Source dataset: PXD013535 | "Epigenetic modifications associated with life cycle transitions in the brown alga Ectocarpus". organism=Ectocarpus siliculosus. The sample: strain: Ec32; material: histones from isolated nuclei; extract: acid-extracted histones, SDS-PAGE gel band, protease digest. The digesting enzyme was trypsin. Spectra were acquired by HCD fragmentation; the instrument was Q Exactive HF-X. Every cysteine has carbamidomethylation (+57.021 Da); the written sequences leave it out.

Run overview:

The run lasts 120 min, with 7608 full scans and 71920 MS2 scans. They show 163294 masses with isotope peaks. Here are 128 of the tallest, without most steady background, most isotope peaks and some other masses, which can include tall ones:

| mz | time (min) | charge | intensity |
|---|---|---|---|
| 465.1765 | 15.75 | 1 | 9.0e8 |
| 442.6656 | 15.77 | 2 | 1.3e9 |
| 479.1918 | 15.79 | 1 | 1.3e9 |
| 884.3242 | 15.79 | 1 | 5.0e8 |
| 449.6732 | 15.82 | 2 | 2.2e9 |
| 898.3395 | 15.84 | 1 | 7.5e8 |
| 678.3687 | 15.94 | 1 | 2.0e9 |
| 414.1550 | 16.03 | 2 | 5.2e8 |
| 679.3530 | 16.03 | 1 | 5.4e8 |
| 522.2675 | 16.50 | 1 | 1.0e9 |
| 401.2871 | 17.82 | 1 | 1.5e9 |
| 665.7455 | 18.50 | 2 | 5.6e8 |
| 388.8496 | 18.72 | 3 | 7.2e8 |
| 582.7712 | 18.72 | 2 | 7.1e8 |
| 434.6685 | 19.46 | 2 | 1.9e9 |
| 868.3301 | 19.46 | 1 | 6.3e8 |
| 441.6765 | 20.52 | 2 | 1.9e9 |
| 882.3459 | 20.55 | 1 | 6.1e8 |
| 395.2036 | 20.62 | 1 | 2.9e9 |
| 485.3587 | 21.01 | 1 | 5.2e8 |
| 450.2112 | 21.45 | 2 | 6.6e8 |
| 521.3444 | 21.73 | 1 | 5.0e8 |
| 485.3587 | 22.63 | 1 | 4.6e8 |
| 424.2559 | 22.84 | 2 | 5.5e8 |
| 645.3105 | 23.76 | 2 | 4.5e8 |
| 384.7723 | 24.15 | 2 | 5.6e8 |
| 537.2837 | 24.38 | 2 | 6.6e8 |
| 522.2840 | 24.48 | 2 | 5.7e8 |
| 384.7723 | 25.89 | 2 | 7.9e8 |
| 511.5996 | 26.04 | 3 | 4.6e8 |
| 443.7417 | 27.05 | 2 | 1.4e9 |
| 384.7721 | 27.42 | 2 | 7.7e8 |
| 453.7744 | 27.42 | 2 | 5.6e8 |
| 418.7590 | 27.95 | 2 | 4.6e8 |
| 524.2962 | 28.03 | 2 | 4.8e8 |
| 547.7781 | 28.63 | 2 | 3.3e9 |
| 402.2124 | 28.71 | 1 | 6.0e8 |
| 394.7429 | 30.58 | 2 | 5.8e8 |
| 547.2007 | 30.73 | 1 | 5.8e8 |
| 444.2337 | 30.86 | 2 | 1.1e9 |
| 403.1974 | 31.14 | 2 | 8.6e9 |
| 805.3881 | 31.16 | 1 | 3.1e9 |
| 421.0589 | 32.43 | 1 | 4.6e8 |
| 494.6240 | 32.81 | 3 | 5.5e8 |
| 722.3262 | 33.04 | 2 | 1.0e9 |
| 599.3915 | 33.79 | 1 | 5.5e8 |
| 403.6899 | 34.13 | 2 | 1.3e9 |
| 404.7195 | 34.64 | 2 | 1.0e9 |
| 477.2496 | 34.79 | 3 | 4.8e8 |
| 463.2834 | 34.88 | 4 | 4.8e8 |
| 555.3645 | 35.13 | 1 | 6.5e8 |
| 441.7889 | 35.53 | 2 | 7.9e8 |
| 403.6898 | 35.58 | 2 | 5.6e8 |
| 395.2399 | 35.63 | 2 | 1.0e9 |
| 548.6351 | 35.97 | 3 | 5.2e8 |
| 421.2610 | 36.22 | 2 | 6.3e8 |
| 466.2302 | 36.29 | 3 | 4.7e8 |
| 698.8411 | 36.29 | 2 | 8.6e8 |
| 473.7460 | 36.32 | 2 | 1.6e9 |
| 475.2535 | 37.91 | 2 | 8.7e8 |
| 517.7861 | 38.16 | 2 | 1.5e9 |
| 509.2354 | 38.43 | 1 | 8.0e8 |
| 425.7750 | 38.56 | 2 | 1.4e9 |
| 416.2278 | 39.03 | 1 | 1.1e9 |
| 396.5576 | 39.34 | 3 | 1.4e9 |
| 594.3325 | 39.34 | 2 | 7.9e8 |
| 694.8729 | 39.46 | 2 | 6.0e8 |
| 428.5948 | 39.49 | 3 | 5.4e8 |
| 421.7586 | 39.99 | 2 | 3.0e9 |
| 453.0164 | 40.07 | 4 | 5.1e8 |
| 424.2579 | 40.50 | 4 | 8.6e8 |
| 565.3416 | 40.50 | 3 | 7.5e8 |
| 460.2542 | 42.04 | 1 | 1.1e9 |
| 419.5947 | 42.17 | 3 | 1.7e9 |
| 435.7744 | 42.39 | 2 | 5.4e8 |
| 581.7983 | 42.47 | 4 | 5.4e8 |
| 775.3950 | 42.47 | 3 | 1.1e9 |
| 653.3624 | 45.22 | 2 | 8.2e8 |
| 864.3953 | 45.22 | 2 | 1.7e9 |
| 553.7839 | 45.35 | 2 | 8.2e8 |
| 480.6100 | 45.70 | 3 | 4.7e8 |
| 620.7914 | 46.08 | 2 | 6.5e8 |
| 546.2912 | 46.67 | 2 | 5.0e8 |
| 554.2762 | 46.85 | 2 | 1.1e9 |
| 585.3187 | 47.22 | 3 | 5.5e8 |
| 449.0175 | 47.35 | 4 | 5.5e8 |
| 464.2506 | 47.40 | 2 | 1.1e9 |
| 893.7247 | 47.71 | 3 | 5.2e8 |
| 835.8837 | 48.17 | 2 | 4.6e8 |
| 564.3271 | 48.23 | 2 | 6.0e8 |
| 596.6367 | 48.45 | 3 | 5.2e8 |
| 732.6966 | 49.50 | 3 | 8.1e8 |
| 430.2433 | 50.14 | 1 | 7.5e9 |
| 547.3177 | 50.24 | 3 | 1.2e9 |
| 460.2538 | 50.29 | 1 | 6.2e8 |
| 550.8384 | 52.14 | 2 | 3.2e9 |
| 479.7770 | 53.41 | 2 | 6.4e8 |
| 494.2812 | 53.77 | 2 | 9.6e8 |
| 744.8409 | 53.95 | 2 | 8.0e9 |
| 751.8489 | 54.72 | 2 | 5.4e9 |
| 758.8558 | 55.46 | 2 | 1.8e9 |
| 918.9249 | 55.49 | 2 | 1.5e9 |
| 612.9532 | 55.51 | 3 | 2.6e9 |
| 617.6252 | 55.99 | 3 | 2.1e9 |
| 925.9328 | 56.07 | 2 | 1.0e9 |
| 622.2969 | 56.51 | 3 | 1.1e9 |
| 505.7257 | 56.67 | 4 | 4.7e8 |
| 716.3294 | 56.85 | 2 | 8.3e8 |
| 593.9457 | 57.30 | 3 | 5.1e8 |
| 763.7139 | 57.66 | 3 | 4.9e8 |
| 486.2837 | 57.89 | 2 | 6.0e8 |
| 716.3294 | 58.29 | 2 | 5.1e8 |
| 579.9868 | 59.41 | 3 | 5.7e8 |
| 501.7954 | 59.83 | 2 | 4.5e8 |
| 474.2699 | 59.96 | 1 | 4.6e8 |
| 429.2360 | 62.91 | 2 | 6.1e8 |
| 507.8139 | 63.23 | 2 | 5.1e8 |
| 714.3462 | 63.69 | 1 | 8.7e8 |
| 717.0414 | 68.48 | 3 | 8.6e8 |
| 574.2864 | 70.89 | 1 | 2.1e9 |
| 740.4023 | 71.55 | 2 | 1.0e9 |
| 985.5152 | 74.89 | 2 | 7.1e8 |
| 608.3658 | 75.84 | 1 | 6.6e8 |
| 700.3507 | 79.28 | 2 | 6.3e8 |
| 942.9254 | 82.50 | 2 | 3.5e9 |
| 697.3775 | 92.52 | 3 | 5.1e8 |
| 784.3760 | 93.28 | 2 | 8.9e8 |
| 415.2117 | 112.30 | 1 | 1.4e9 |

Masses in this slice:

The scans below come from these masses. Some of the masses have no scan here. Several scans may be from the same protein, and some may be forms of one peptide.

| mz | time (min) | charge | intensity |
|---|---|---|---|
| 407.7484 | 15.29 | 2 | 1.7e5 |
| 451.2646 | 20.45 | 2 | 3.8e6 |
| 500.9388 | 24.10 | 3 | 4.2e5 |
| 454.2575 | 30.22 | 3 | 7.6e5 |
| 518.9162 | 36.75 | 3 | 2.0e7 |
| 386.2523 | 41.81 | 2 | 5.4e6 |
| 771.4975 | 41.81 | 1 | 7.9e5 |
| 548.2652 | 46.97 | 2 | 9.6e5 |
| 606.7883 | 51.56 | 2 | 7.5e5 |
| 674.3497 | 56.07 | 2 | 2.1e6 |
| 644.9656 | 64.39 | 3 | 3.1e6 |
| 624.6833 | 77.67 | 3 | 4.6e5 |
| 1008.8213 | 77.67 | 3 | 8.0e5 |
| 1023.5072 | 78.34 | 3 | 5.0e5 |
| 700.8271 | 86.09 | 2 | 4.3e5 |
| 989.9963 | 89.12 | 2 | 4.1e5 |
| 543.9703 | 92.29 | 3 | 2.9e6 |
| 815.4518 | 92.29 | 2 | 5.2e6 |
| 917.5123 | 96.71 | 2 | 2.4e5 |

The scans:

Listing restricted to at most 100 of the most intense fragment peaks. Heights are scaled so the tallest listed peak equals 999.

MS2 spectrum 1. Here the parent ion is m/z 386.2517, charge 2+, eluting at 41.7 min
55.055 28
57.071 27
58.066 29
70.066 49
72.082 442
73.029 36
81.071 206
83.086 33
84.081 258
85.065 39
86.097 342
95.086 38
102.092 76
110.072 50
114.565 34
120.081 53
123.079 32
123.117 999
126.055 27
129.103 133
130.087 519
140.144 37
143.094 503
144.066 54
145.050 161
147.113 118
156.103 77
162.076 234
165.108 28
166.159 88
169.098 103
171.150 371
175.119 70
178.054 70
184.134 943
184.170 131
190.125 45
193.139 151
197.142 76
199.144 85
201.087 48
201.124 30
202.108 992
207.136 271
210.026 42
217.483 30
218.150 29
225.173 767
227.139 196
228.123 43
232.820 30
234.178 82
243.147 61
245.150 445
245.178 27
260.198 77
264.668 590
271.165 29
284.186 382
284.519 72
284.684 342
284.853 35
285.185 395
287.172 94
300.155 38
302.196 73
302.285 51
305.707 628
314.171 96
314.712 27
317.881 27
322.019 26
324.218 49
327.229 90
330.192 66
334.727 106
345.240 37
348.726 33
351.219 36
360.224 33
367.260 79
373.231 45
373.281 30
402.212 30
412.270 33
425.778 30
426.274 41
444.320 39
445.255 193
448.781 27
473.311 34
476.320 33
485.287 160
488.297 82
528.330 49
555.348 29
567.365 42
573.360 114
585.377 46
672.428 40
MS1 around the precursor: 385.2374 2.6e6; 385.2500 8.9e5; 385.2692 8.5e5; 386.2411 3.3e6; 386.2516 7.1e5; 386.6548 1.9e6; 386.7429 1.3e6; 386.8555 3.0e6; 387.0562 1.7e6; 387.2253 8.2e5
Peptide candidates:
1) VVEALLK (good, 90%)
Peak assignments:
147.11: y1+
260.20: y2+
373.28: y3+
444.32: y4+
573.36: y5+
672.43: y6+
199.14: b2+
129.10: y1-H2O+
130.09: y1-NH3+
555.35: y5-H2O+
171.15: a2+
72.08: immonium V
84.08: immonium K-NH3
86.10: immonium L/I

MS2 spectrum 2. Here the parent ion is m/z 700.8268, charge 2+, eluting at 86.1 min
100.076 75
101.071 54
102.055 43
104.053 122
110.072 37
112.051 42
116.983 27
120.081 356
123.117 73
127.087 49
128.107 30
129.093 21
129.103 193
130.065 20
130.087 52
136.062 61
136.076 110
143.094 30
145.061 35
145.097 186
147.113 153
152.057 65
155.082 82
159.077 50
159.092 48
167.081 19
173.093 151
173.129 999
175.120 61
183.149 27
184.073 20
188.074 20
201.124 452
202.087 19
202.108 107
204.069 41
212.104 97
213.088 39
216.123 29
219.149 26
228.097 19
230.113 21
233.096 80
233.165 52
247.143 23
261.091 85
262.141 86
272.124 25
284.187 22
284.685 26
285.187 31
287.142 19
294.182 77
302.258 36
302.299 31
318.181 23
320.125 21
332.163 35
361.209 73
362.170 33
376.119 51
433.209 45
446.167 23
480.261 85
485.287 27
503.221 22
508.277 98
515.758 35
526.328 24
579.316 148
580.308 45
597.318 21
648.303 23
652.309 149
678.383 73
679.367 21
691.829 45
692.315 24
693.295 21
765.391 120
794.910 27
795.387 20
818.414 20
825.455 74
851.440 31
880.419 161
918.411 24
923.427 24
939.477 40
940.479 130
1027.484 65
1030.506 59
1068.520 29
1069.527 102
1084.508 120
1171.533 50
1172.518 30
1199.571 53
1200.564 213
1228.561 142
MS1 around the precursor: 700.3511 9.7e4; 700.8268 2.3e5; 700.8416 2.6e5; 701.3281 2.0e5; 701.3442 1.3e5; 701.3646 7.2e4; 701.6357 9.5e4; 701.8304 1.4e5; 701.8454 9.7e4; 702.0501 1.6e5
Peptide candidates:
1) ATGSGFDLGDWFK (firm, 99%)
Peak assignments:
147.11: y1+
294.18: y2+
480.26: y3+
652.31: y5+
765.39: y6+
880.42: y7+
1027.48: y8+
1084.51: y9+
1171.53: y10+
1228.56: y11+
173.09: b2+
230.11: b3+
129.10: y1-H2O+
130.09: y1-NH3+
155.08: b2-H2O+
212.10: b3-H2O+
503.22: b6-H2O+
145.10: a2+
692.32: precursor-NH3++
320.13: internal-GFD
433.21: internal-GFDL
120.08: immonium F
159.09: immonium W

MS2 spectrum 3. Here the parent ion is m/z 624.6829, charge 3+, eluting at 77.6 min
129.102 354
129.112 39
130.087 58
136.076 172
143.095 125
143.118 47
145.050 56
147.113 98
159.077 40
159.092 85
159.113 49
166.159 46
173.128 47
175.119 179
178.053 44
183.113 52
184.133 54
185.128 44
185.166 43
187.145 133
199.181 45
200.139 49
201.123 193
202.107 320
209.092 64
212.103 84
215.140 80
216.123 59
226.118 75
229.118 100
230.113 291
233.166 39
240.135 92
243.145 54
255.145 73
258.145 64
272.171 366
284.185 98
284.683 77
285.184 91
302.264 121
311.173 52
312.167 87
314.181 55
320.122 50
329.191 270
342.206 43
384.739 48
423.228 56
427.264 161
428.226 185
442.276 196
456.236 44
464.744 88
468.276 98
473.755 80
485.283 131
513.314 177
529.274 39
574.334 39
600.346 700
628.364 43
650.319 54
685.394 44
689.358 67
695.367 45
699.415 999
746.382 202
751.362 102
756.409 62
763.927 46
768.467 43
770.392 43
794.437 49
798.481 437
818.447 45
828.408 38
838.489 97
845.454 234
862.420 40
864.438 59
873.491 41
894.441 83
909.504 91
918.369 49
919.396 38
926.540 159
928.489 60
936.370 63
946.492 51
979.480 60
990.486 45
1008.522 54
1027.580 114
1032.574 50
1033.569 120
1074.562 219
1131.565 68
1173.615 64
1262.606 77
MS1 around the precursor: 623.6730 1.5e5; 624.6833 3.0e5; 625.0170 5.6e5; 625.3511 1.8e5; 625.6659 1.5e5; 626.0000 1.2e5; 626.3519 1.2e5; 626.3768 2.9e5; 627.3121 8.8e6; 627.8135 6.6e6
Peptide candidates:
1) NKALFDGVTQVVSALGPR (firm, 98%)
Peak assignments:
175.12: y1+
272.17: y2+
329.19: y3+
442.28: y4+
513.31: y5+
600.35: y6+
699.42: y7+
798.48: y8+
926.54: y9+
1027.58: y10+
243.15: b2+
314.18: b3+
427.26: b4+
574.33: b5+
689.36: b6+
746.38: b7+
845.45: b8+
423.23: b8++
946.49: b9+
473.76: b9++
1074.56: b10+
1173.62: b11+
255.15: y2-NH3+
312.17: y3-NH3+
909.50: y9-NH3+
226.12: b2-NH3+
928.49: b9-H2O+
464.74: b9-H2O++
529.27: b10-NH3++
159.08: internal-SA
173.13: internal-VT-CO
183.11: internal-VT-H2O
185.13: internal-AL
200.14: internal-KA
201.12: internal-VT
212.10: internal-TQ-H2O
230.11: internal-TQ
240.14: internal-GVT-H2O
258.15: internal-GVT
320.12: internal-FDG
129.11: immonium R

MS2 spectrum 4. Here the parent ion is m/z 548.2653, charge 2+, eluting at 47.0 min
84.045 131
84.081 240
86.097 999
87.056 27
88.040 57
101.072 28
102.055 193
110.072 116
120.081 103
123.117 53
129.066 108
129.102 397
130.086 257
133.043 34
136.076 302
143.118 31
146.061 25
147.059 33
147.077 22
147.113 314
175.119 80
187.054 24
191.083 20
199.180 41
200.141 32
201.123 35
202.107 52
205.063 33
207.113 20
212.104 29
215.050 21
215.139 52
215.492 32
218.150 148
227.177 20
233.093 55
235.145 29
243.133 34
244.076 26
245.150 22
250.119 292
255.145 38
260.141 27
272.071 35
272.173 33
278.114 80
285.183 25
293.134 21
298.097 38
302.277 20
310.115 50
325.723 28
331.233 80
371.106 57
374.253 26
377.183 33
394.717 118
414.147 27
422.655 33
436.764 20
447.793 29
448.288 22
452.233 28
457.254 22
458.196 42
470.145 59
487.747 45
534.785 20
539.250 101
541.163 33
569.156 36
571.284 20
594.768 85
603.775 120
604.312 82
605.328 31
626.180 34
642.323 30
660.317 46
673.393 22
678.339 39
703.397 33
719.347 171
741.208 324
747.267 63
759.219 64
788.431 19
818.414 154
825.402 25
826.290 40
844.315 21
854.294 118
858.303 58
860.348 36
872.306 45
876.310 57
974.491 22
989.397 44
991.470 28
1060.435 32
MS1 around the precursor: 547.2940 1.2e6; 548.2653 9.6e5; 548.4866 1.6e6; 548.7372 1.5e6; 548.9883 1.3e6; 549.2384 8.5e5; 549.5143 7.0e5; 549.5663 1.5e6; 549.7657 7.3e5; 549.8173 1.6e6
Peptide candidates:
1) NYVDFNAPR (firm, 99%)
Peak assignments:
175.12: y1+
272.17: y2+
457.25: y4+
604.31: y5+
719.35: y6+
818.41: y7+
278.11: b2+
377.18: b3+
255.15: y2-NH3+
87.06: a1+
250.12: a2+
539.25: precursor-H2O++
88.04: immonium D
120.08: immonium F
136.08: immonium Y

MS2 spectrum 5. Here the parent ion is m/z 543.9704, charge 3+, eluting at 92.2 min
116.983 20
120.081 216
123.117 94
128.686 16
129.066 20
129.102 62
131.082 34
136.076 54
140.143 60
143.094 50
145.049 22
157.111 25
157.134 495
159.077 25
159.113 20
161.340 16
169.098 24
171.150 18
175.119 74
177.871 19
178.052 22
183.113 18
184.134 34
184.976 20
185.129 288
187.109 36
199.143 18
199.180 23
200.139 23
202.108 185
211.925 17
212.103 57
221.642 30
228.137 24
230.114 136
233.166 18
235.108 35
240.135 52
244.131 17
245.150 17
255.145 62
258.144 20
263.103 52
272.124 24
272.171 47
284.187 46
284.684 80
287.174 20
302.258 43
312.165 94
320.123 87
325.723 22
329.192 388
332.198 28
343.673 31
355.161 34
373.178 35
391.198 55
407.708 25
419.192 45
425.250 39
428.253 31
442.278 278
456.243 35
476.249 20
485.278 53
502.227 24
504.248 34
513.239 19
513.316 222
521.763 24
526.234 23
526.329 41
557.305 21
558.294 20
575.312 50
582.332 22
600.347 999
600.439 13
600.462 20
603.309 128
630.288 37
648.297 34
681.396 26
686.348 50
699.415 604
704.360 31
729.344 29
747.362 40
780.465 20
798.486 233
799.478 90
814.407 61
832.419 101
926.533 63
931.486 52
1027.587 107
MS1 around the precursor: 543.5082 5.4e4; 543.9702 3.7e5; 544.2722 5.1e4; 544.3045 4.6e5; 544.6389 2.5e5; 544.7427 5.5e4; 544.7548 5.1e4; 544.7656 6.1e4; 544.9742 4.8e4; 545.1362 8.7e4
Against scan 3, this peptide measures about 242.14 Da lighter. The peaks in common include that scan's y3+, y4+, y5+, y6+, y7+, y8+, y9+ and y10+. Shifted by that mass: that scan's b4+ to 185.13 (b2+ here), b5+ to 332.20 (b3+ here), b7+ to 504.25 (b5+ here), b8+ to 603.31 (b6+ here), b9+ to 704.36 (b7+ here).
Peptide candidates:
1) ALFDGVTQVVSALGPR (firm, 99%)
Peak assignments:
175.12: y1+
272.17: y2+
329.19: y3+
442.28: y4+
221.64: y4++
513.32: y5+
600.35: y6+
699.42: y7+
798.49: y8+
926.53: y9+
1027.59: y10+
185.13: b2+
332.20: b3+
504.25: b5+
603.31: b6+
704.36: b7+
832.42: b8+
931.49: b9+
255.15: y2-NH3+
312.17: y3-NH3+
425.25: y4-NH3+
582.33: y6-H2O+
681.40: y7-H2O+
780.47: y8-H2O+
686.35: b7-H2O+
814.41: b8-H2O+
157.13: a2+
476.25: a5+
131.08: internal-SA-CO
159.08: internal-SA
159.11: internal-VS-CO
169.10: internal-VS-H2O
171.15: internal-VV-CO
187.11: internal-VS
199.14: internal-VV
212.10: internal-TQ-H2O
230.11: internal-TQ
235.11: internal-FD-CO
240.14: internal-GVT-H2O
258.14: internal-GVT
263.10: internal-FD
272.12: internal-DGV
320.12: internal-FDG
419.19: internal-FDGV
428.25: internal-VTQV
120.08: immonium F

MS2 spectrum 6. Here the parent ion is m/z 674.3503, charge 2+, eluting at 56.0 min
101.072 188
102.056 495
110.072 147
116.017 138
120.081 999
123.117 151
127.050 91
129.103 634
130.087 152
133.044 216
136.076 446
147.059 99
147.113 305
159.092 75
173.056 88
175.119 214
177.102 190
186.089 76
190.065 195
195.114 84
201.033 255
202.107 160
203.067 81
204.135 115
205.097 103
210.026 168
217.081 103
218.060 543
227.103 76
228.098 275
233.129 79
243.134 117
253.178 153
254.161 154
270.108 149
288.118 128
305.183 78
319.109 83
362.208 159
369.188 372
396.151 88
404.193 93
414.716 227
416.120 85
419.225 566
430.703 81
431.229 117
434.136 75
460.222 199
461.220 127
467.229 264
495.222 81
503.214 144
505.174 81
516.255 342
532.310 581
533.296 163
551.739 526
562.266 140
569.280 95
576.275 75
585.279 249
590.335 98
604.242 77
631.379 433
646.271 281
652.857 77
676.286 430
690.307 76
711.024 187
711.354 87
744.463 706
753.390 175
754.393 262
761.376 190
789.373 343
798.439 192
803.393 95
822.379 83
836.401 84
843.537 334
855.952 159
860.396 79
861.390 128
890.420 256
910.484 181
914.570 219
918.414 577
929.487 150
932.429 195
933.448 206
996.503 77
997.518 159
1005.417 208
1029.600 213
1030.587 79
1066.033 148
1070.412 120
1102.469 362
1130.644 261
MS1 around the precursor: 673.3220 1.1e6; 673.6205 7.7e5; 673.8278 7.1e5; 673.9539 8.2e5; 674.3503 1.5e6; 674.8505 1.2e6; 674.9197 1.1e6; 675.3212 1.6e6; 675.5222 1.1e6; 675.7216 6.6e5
Peptide candidates:
1) GCTDAVLVLGGTGK (firm, 99%)
Peak assignments:
147.11: y1+
204.14: y2+
305.18: y3+
362.21: y4+
419.23: y5+
532.31: y6+
631.38: y7+
744.46: y8+
843.54: y9+
914.57: y10+
1029.60: y11+
1130.64: y12+
218.06: b2+
319.11: b3+
434.14: b4+
505.17: b5+
604.24: b6+
929.49: b9+
129.10: y1-H2O+
130.09: y1-NH3+
416.12: b4-H2O+
190.07: a2+
270.11: internal-TDA-H2O
288.12: internal-TDA
133.04: immonium C(cam)

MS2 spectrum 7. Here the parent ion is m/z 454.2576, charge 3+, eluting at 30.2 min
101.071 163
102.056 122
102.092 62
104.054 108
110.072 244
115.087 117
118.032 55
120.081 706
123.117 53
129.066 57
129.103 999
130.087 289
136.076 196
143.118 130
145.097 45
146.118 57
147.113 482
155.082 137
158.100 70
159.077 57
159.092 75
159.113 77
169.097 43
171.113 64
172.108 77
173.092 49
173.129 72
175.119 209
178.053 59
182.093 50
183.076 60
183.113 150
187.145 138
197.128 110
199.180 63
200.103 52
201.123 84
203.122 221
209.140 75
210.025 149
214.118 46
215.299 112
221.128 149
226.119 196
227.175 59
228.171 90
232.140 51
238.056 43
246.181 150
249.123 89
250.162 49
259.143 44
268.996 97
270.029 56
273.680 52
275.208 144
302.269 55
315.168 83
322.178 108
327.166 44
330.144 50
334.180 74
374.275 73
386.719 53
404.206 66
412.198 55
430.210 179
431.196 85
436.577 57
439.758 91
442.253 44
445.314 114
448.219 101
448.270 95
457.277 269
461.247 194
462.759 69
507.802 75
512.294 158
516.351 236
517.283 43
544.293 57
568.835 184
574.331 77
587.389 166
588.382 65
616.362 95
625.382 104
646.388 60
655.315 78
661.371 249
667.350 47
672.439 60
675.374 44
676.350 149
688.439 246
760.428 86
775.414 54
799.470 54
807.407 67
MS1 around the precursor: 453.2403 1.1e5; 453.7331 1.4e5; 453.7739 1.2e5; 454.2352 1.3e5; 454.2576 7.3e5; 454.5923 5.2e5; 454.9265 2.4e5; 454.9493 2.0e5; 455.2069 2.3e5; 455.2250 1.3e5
Peptide candidates:
1) QAFTPQTAAAVKK (firm, 99%)
Peak assignments:
147.11: y1+
275.21: y2+
374.28: y3+
445.31: y4+
516.35: y5+
587.39: y6+
688.44: y7+
457.28: y9++
507.80: y10++
200.10: b2+
448.22: b4+
129.10: y1-H2O+
130.09: y1-NH3+
250.16: y5-NH3++
799.47: y8-NH3+
448.27: y9-H2O++
182.09: b2-H2O+
183.08: b2-NH3+
330.14: b3-NH3+
430.21: b4-H2O+
431.20: b4-NH3+
655.32: b6-H2O+
101.07: a1+
172.11: a2+
214.12: internal-AAA
315.17: internal-TAAA
327.17: internal-TPQ
120.08: immonium F

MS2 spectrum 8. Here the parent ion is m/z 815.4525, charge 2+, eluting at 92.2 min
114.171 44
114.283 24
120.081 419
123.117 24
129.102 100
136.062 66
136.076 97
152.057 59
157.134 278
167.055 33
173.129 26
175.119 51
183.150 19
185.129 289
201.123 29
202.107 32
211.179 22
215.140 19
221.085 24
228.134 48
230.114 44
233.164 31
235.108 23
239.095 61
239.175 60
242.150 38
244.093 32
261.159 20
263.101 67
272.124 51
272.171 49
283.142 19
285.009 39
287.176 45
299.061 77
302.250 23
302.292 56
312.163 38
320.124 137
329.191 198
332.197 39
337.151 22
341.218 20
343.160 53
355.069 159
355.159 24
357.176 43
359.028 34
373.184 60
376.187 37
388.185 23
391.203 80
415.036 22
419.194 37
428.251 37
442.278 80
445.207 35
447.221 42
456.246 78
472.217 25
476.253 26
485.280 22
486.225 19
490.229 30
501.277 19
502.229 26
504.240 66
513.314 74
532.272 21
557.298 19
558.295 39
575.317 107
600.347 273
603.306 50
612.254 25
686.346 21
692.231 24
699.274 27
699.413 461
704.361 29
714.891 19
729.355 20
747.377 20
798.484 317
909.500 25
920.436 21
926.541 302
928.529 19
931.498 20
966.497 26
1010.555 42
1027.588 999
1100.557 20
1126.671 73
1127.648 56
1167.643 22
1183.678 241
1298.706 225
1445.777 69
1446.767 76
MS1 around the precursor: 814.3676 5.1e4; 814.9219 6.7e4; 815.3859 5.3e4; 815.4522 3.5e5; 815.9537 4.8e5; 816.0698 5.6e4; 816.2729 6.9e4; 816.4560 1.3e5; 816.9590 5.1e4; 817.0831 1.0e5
The same neutral mass as scan 5, at another charge and at about the same time. Shared peaks include scan 5's y3+, y4+, y5+, y6+, y7+, y8+, y9+ and y10+.
Peptide candidates:
1) ALFDGVTQVVSALGPR (firm, 99%)
Peak assignments:
175.12: y1+
272.17: y2+
329.19: y3+
442.28: y4+
513.31: y5+
600.35: y6+
699.41: y7+
798.48: y8+
926.54: y9+
1027.59: y10+
1183.68: y12+
1298.71: y13+
1445.78: y14+
185.13: b2+
332.20: b3+
447.22: b4+
504.24: b5+
603.31: b6+
704.36: b7+
931.50: b9+
312.16: y3-NH3+
1010.56: y10-NH3+
686.35: b7-H2O+
1100.56: b11-NH3+
157.13: a2+
476.25: a5+
575.32: a6+
173.13: internal-VT-CO
201.12: internal-VT
228.13: internal-QV
230.11: internal-TQ
233.16: internal-LF-CO
235.11: internal-FD-CO
242.15: internal-ALG
261.16: internal-LF
263.10: internal-FD
272.12: internal-DGV
320.12: internal-FDG
376.19: internal-LFD
419.19: internal-FDGV
428.25: internal-VTQV
120.08: immonium F

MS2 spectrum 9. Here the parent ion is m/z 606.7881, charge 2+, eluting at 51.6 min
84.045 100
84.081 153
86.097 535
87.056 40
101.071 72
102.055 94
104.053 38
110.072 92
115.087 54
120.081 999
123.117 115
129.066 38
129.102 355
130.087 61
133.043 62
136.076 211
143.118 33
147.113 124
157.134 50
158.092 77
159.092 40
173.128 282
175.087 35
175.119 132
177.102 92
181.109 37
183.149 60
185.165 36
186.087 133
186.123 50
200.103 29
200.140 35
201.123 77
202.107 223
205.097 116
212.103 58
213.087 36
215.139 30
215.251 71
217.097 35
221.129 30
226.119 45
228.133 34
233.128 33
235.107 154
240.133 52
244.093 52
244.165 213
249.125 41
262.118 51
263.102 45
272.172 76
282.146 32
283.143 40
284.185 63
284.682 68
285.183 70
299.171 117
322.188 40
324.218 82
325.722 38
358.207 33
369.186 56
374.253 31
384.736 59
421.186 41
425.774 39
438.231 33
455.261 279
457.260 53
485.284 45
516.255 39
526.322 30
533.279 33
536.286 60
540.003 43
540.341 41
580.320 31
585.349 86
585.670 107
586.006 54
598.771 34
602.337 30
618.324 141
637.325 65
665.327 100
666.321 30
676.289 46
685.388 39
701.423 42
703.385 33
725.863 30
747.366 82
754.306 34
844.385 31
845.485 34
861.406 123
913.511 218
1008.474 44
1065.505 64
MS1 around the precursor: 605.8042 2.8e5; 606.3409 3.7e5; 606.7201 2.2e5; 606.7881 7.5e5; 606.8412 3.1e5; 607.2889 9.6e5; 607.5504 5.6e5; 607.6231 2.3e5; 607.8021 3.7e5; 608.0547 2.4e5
Peptide candidates:
1) FGFNEYPNPK (firm, 99%)
Peak assignments:
147.11: y1+
244.17: y2+
358.21: y3+
455.26: y4+
618.32: y5+
747.37: y6+
861.41: y7+
1008.47: y8+
1065.51: y9+
205.10: b2+
129.10: y1-H2O+
130.09: y1-NH3+
438.23: y4-NH3+
844.39: y7-NH3+
177.10: a2+
84.05: immonium E-H2O
84.08: immonium K-NH3
87.06: immonium N
102.06: immonium E
120.08: immonium F
136.08: immonium Y

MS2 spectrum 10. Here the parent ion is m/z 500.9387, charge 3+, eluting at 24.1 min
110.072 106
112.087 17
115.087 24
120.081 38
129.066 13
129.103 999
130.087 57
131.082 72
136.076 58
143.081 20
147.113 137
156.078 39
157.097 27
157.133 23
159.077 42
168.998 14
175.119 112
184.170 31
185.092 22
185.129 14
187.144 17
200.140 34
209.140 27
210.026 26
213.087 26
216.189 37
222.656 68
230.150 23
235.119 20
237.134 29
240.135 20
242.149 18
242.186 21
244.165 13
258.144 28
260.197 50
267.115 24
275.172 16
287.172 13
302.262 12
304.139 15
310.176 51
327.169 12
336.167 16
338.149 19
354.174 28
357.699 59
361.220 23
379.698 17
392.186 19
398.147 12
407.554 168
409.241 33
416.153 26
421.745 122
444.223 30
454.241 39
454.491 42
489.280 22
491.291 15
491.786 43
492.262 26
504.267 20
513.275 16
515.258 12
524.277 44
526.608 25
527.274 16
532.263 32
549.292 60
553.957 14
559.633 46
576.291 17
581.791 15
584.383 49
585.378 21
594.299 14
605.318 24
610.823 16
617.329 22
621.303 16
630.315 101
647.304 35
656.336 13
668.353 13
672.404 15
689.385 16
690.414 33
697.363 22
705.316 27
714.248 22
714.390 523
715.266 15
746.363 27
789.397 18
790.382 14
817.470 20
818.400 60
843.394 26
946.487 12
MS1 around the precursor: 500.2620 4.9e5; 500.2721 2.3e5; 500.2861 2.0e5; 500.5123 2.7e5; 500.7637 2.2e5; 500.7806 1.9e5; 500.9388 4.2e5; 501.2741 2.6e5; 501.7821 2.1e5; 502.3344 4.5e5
Peptide candidates:
1) LKPDTKLDNTAER (good, 90%)
Peak assignments:
175.12: y1+
705.32: y6+
818.40: y7+
946.49: y8+
524.28: y9++
581.79: y10++
630.32: y11++
242.19: b2+
621.30: y11-H2O++
112.09: immonium R-NH3

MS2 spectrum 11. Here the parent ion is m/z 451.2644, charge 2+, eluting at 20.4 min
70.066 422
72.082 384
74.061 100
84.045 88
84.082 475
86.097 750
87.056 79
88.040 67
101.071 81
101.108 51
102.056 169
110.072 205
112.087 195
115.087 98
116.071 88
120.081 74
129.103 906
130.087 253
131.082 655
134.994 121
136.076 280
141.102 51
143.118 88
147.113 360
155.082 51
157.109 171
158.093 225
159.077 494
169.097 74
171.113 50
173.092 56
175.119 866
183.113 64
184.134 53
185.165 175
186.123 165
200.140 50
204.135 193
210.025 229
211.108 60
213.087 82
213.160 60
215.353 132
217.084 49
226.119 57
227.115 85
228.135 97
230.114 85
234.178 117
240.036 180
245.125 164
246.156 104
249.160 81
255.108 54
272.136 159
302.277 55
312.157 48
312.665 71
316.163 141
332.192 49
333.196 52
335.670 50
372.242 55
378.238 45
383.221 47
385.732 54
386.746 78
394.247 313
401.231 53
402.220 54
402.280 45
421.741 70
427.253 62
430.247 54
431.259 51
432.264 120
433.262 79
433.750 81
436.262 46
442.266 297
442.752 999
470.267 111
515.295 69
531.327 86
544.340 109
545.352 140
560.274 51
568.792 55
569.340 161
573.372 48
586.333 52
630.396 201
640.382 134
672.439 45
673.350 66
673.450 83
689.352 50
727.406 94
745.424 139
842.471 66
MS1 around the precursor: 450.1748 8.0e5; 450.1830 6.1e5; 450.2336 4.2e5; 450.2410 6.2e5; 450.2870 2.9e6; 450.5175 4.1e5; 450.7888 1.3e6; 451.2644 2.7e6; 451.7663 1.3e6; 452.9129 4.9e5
Peptide candidates:
1) RDVVVASR (firm, 99%)
Peak assignments:
175.12: y1+
432.26: y4+
531.33: y5+
630.40: y6+
745.42: y7+
272.14: b2+
470.27: b4+
569.34: b5+
640.38: b6+
727.41: b7+
157.11: y1-H2O+
158.09: y1-NH3+
245.13: y2-NH3+
316.16: y3-NH3+
255.11: b2-NH3+
442.27: precursor-H2O++
442.75: precursor-NH3++
72.08: immonium V
88.04: immonium D
112.09: immonium R-NH3

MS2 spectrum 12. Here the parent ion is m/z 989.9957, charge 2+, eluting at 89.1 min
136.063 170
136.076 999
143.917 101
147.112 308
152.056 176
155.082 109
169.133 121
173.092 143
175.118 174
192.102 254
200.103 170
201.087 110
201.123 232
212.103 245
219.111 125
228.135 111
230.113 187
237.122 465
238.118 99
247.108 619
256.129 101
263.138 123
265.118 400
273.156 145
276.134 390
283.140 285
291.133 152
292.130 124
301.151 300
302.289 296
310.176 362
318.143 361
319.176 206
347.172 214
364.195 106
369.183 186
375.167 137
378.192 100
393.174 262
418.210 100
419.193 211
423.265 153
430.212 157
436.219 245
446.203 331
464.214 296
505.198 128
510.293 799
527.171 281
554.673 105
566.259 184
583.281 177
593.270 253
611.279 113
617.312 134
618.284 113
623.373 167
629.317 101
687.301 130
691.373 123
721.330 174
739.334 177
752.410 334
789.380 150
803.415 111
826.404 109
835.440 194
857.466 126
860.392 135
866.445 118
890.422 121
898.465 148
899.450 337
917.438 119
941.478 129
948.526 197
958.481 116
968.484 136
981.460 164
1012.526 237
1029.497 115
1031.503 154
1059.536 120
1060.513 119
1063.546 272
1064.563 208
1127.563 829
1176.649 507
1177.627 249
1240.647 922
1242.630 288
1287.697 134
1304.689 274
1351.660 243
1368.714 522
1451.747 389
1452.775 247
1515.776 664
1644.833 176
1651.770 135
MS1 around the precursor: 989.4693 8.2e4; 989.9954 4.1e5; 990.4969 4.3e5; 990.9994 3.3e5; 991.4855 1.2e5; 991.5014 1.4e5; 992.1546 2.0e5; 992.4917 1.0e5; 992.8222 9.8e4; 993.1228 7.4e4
Peptide candidates:
1) YTAGAFQLDLM(ox)EISLYK (firm, 99%)
Peak assignments:
147.11: y1+
310.18: y2+
423.27: y3+
510.29: y4+
623.37: y5+
752.41: y6+
899.45: y7+
1012.53: y8+
1127.56: y9+
1240.65: y10+
1368.71: y11+
1515.78: y12+
265.12: b2+
393.17: b4+
464.21: b5+
611.28: b6+
739.33: b7+
1176.65: y10-CH4SO+
1351.66: y11-NH3+
247.11: b2-H2O+
318.14: b3-H2O+
375.17: b4-H2O+
446.20: b5-H2O+
593.27: b6-H2O+
721.33: b7-H2O+
237.12: a2+
436.22: a5+
155.08: internal-TA-H2O
173.09: internal-TA
200.10: internal-AGA
201.12: internal-IS
212.10: internal-TAG-H2O
219.11: internal-AF
230.11: internal-TAG
276.13: internal-FQ
301.15: internal-TAGA
347.17: internal-AFQ
505.20: internal-DLM(ox)E
136.08: immonium Y

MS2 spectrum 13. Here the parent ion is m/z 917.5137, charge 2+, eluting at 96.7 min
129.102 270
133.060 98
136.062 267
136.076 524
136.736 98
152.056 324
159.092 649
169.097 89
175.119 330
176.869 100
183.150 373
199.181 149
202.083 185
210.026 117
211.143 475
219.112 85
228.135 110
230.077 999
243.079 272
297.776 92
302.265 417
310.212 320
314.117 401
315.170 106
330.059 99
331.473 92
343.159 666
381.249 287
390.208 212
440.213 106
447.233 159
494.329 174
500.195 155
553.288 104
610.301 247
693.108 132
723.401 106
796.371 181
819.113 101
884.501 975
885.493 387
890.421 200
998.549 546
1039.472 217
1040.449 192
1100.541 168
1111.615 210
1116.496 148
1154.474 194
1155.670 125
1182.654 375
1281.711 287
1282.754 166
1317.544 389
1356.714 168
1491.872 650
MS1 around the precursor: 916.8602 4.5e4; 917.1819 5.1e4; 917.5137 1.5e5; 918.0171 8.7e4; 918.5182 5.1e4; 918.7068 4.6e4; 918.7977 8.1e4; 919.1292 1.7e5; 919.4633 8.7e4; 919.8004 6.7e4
Peptide candidates:
1) NDIPIVALNPGGILNWK (firm, 99%)
Peak assignments:
447.23: y3+
884.50: y8+
998.55: y9+
1111.62: y10+
1182.65: y11+
1281.71: y12+
1491.87: y14+
230.08: b2+
343.16: b3+
440.21: b4+
553.29: b5+
723.40: b7+
129.10: y1-H2O+
202.08: a2+
315.17: a3+
183.15: internal-IP-CO
211.14: internal-IP
228.14: internal-LN
310.21: internal-PIV
381.25: internal-PIVA
494.33: internal-PIVAL
159.09: immonium W

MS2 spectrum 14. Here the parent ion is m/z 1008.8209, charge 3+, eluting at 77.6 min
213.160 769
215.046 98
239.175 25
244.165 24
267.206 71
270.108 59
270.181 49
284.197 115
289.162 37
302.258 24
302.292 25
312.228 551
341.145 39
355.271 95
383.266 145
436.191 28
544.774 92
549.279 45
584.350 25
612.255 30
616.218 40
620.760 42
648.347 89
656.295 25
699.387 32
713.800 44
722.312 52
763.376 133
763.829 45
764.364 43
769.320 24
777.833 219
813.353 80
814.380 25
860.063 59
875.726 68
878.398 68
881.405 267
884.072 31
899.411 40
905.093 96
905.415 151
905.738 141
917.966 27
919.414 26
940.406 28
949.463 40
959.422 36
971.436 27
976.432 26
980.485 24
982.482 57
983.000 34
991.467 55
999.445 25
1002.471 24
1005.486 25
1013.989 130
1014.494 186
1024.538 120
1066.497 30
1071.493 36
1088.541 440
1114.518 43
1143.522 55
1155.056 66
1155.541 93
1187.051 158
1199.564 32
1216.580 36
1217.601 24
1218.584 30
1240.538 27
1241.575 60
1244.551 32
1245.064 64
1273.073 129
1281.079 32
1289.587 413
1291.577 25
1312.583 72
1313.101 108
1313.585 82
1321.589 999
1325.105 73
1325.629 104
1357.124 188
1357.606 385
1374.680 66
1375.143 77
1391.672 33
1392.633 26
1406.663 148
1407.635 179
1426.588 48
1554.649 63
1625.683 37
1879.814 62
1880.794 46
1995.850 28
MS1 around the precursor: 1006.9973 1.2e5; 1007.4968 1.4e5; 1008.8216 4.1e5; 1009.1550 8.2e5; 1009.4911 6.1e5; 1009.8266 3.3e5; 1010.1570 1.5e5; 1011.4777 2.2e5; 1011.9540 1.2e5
Peptide candidates:
1) VLVAPGDSGSDERGPGGAWQPLDDVIM(ox)GGR (firm, 99%)
Peak assignments:
289.16: y3+
436.19: y4+
549.28: y5+
648.35: y6+
763.38: y7+
878.40: y8+
1088.54: y10+
544.77: y10++
1216.58: y11+
949.46: y18++
1013.99: y19++
1071.49: y20++
1143.52: y22++
1187.05: y23++
1244.55: y24++
1273.07: y25++
1321.59: y26++
1357.12: y27++
1406.66: y28++
213.16: b2+
312.23: b3+
383.27: b4+
584.35: y6-CH4SO+
1024.54: y10-CH4SO+
1199.56: y11-NH3+
1005.49: y19-NH3++
1312.58: y26-H2O++
1313.10: y26-NH3++
980.49: b11-H2O+
355.27: a4+
270.11: internal-PGD
284.20: internal-LVA
341.15: internal-APGD
1014.49: y19++ iso1

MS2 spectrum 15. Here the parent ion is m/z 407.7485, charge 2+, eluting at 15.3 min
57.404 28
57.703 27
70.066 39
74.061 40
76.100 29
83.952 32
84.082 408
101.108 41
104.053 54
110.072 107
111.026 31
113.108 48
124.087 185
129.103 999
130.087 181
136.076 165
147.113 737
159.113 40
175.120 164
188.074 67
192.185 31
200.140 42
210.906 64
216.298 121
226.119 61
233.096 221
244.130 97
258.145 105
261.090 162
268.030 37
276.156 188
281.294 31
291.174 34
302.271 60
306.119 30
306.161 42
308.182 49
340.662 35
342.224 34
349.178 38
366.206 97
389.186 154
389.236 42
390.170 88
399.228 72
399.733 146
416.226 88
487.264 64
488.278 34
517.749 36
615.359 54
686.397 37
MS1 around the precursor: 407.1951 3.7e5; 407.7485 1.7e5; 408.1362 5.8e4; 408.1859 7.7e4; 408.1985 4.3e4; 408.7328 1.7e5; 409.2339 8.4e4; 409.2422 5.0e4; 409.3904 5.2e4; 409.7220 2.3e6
Peptide candidates: unknown

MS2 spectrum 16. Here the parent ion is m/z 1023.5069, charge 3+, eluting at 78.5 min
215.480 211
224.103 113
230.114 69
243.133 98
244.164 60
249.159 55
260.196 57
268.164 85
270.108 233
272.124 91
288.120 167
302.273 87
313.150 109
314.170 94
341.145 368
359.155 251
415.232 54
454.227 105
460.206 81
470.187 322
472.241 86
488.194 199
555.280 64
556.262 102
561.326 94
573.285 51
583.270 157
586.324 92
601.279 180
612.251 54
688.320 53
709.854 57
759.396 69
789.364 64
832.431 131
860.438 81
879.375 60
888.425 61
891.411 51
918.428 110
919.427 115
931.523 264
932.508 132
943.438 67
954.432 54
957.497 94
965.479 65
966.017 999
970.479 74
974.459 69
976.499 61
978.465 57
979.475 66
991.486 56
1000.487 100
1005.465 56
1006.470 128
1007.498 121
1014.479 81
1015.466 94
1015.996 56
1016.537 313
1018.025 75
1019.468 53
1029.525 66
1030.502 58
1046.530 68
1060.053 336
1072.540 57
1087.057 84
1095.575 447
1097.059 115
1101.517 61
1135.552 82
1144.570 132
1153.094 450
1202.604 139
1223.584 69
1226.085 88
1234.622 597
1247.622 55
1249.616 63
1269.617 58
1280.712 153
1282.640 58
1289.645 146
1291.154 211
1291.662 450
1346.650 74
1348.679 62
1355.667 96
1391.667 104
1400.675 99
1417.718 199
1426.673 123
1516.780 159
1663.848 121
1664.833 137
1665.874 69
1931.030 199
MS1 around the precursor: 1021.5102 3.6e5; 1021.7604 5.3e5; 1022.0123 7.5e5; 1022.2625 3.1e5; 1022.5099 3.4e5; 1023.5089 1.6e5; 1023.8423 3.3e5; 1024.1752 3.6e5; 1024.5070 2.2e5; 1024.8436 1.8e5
Peptide candidates:
1) ESAAELYDASTPGLFVQSGVDVRDEATLK (firm, 99%)
Peak assignments:
260.20: y2+
561.33: y5+
931.52: y8+
1046.53: y9+
1289.65: y12+
1417.72: y13+
1516.78: y14+
1663.85: y15+
832.43: y15++
1931.03: y18+
966.02: y18++
1016.54: y19++
1060.05: y20++
1095.58: y21++
1153.09: y22++
1234.62: y23++
1291.15: y24++
1355.67: y25++
288.12: b3+
359.16: b4+
488.19: b5+
601.28: b6+
879.38: b8+
1029.53: y9-NH3+
1400.68: y13-NH3+
957.50: y18-NH3++
1087.06: y21-NH3++
1144.57: y22-NH3++
1226.09: y23-NH3++
1282.64: y24-NH3++
270.11: b3-H2O+
341.15: b4-H2O+
470.19: b5-H2O+
583.27: b6-H2O+
460.21: a5+
573.29: a6+
230.11: internal-SAA
243.13: internal-EL
268.16: internal-PGL
272.12: internal-AAE
314.17: internal-AEL
415.23: internal-PGLF
1291.66: y24++ iso1

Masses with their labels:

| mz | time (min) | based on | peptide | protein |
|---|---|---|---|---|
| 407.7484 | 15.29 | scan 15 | not assigned | - |
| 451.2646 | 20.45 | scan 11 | RDVVVASR | NADH:ubiquinone oxidoreductase complex I (D8LEE1) |
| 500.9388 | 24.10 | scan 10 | LKPDTKLDNTAER | NADH:ubiquinone oxidoreductase complex I (D8LEE1) |
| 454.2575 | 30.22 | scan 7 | QAFTPQTAAAVKK | NADH:ubiquinone oxidoreductase complex I (D8LEE1) |
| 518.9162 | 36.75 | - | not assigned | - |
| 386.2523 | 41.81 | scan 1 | VVEALLK | NADH:ubiquinone oxidoreductase complex I (D8LEE1) |
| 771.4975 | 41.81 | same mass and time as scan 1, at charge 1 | VVEALLK | NADH:ubiquinone oxidoreductase complex I (D8LEE1) |
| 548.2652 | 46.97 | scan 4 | NYVDFNAPR | NADH:ubiquinone oxidoreductase complex I (D8LEE1) |
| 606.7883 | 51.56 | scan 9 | FGFNEYPNPK | NADH:ubiquinone oxidoreductase complex I (D8LEE1) |
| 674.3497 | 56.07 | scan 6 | GCTDAVLVLGGTGK | NADH:ubiquinone oxidoreductase complex I (D8LEE1) |
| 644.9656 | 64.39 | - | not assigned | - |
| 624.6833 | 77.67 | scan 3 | NKALFDGVTQVVSALGPR | NADH:ubiquinone oxidoreductase complex I (D8LEE1) |
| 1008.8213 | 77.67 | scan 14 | VLVAPGDSGSDERGPGGAWQPLDDVIM(ox)GGR | NADH:ubiquinone oxidoreductase complex I (D8LEE1) |
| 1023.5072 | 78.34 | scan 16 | ESAAELYDASTPGLFVQSGVDVRDEATLK | NADH:ubiquinone oxidoreductase complex I (D8LEE1) |
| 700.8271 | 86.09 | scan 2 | ATGSGFDLGDWFK | NADH:ubiquinone oxidoreductase complex I (D8LEE1) |
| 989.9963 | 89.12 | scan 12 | YTAGAFQLDLM(ox)EISLYK | NADH:ubiquinone oxidoreductase complex I (D8LEE1) |
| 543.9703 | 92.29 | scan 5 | ALFDGVTQVVSALGPR | NADH:ubiquinone oxidoreductase complex I (D8LEE1) |
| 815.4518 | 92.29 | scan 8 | ALFDGVTQVVSALGPR | NADH:ubiquinone oxidoreductase complex I (D8LEE1) |
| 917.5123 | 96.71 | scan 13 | NDIPIVALNPGGILNWK | NADH:ubiquinone oxidoreductase complex I (D8LEE1) |

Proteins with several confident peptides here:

- Scans 1, 2, 3, 4, 5, 6, 7, 8, 9, 10, 11, 12, 13, 14 and 16: 14 peptides of NADH:ubiquinone oxidoreductase complex I (Esi_0013_0187, D8LEE1). These scans cover residues 49-74, 91-104, 109-115, 118-125, 128-174, 217-246, 315-327, 356-364, 384-410 and 437-453 of its 603 residues.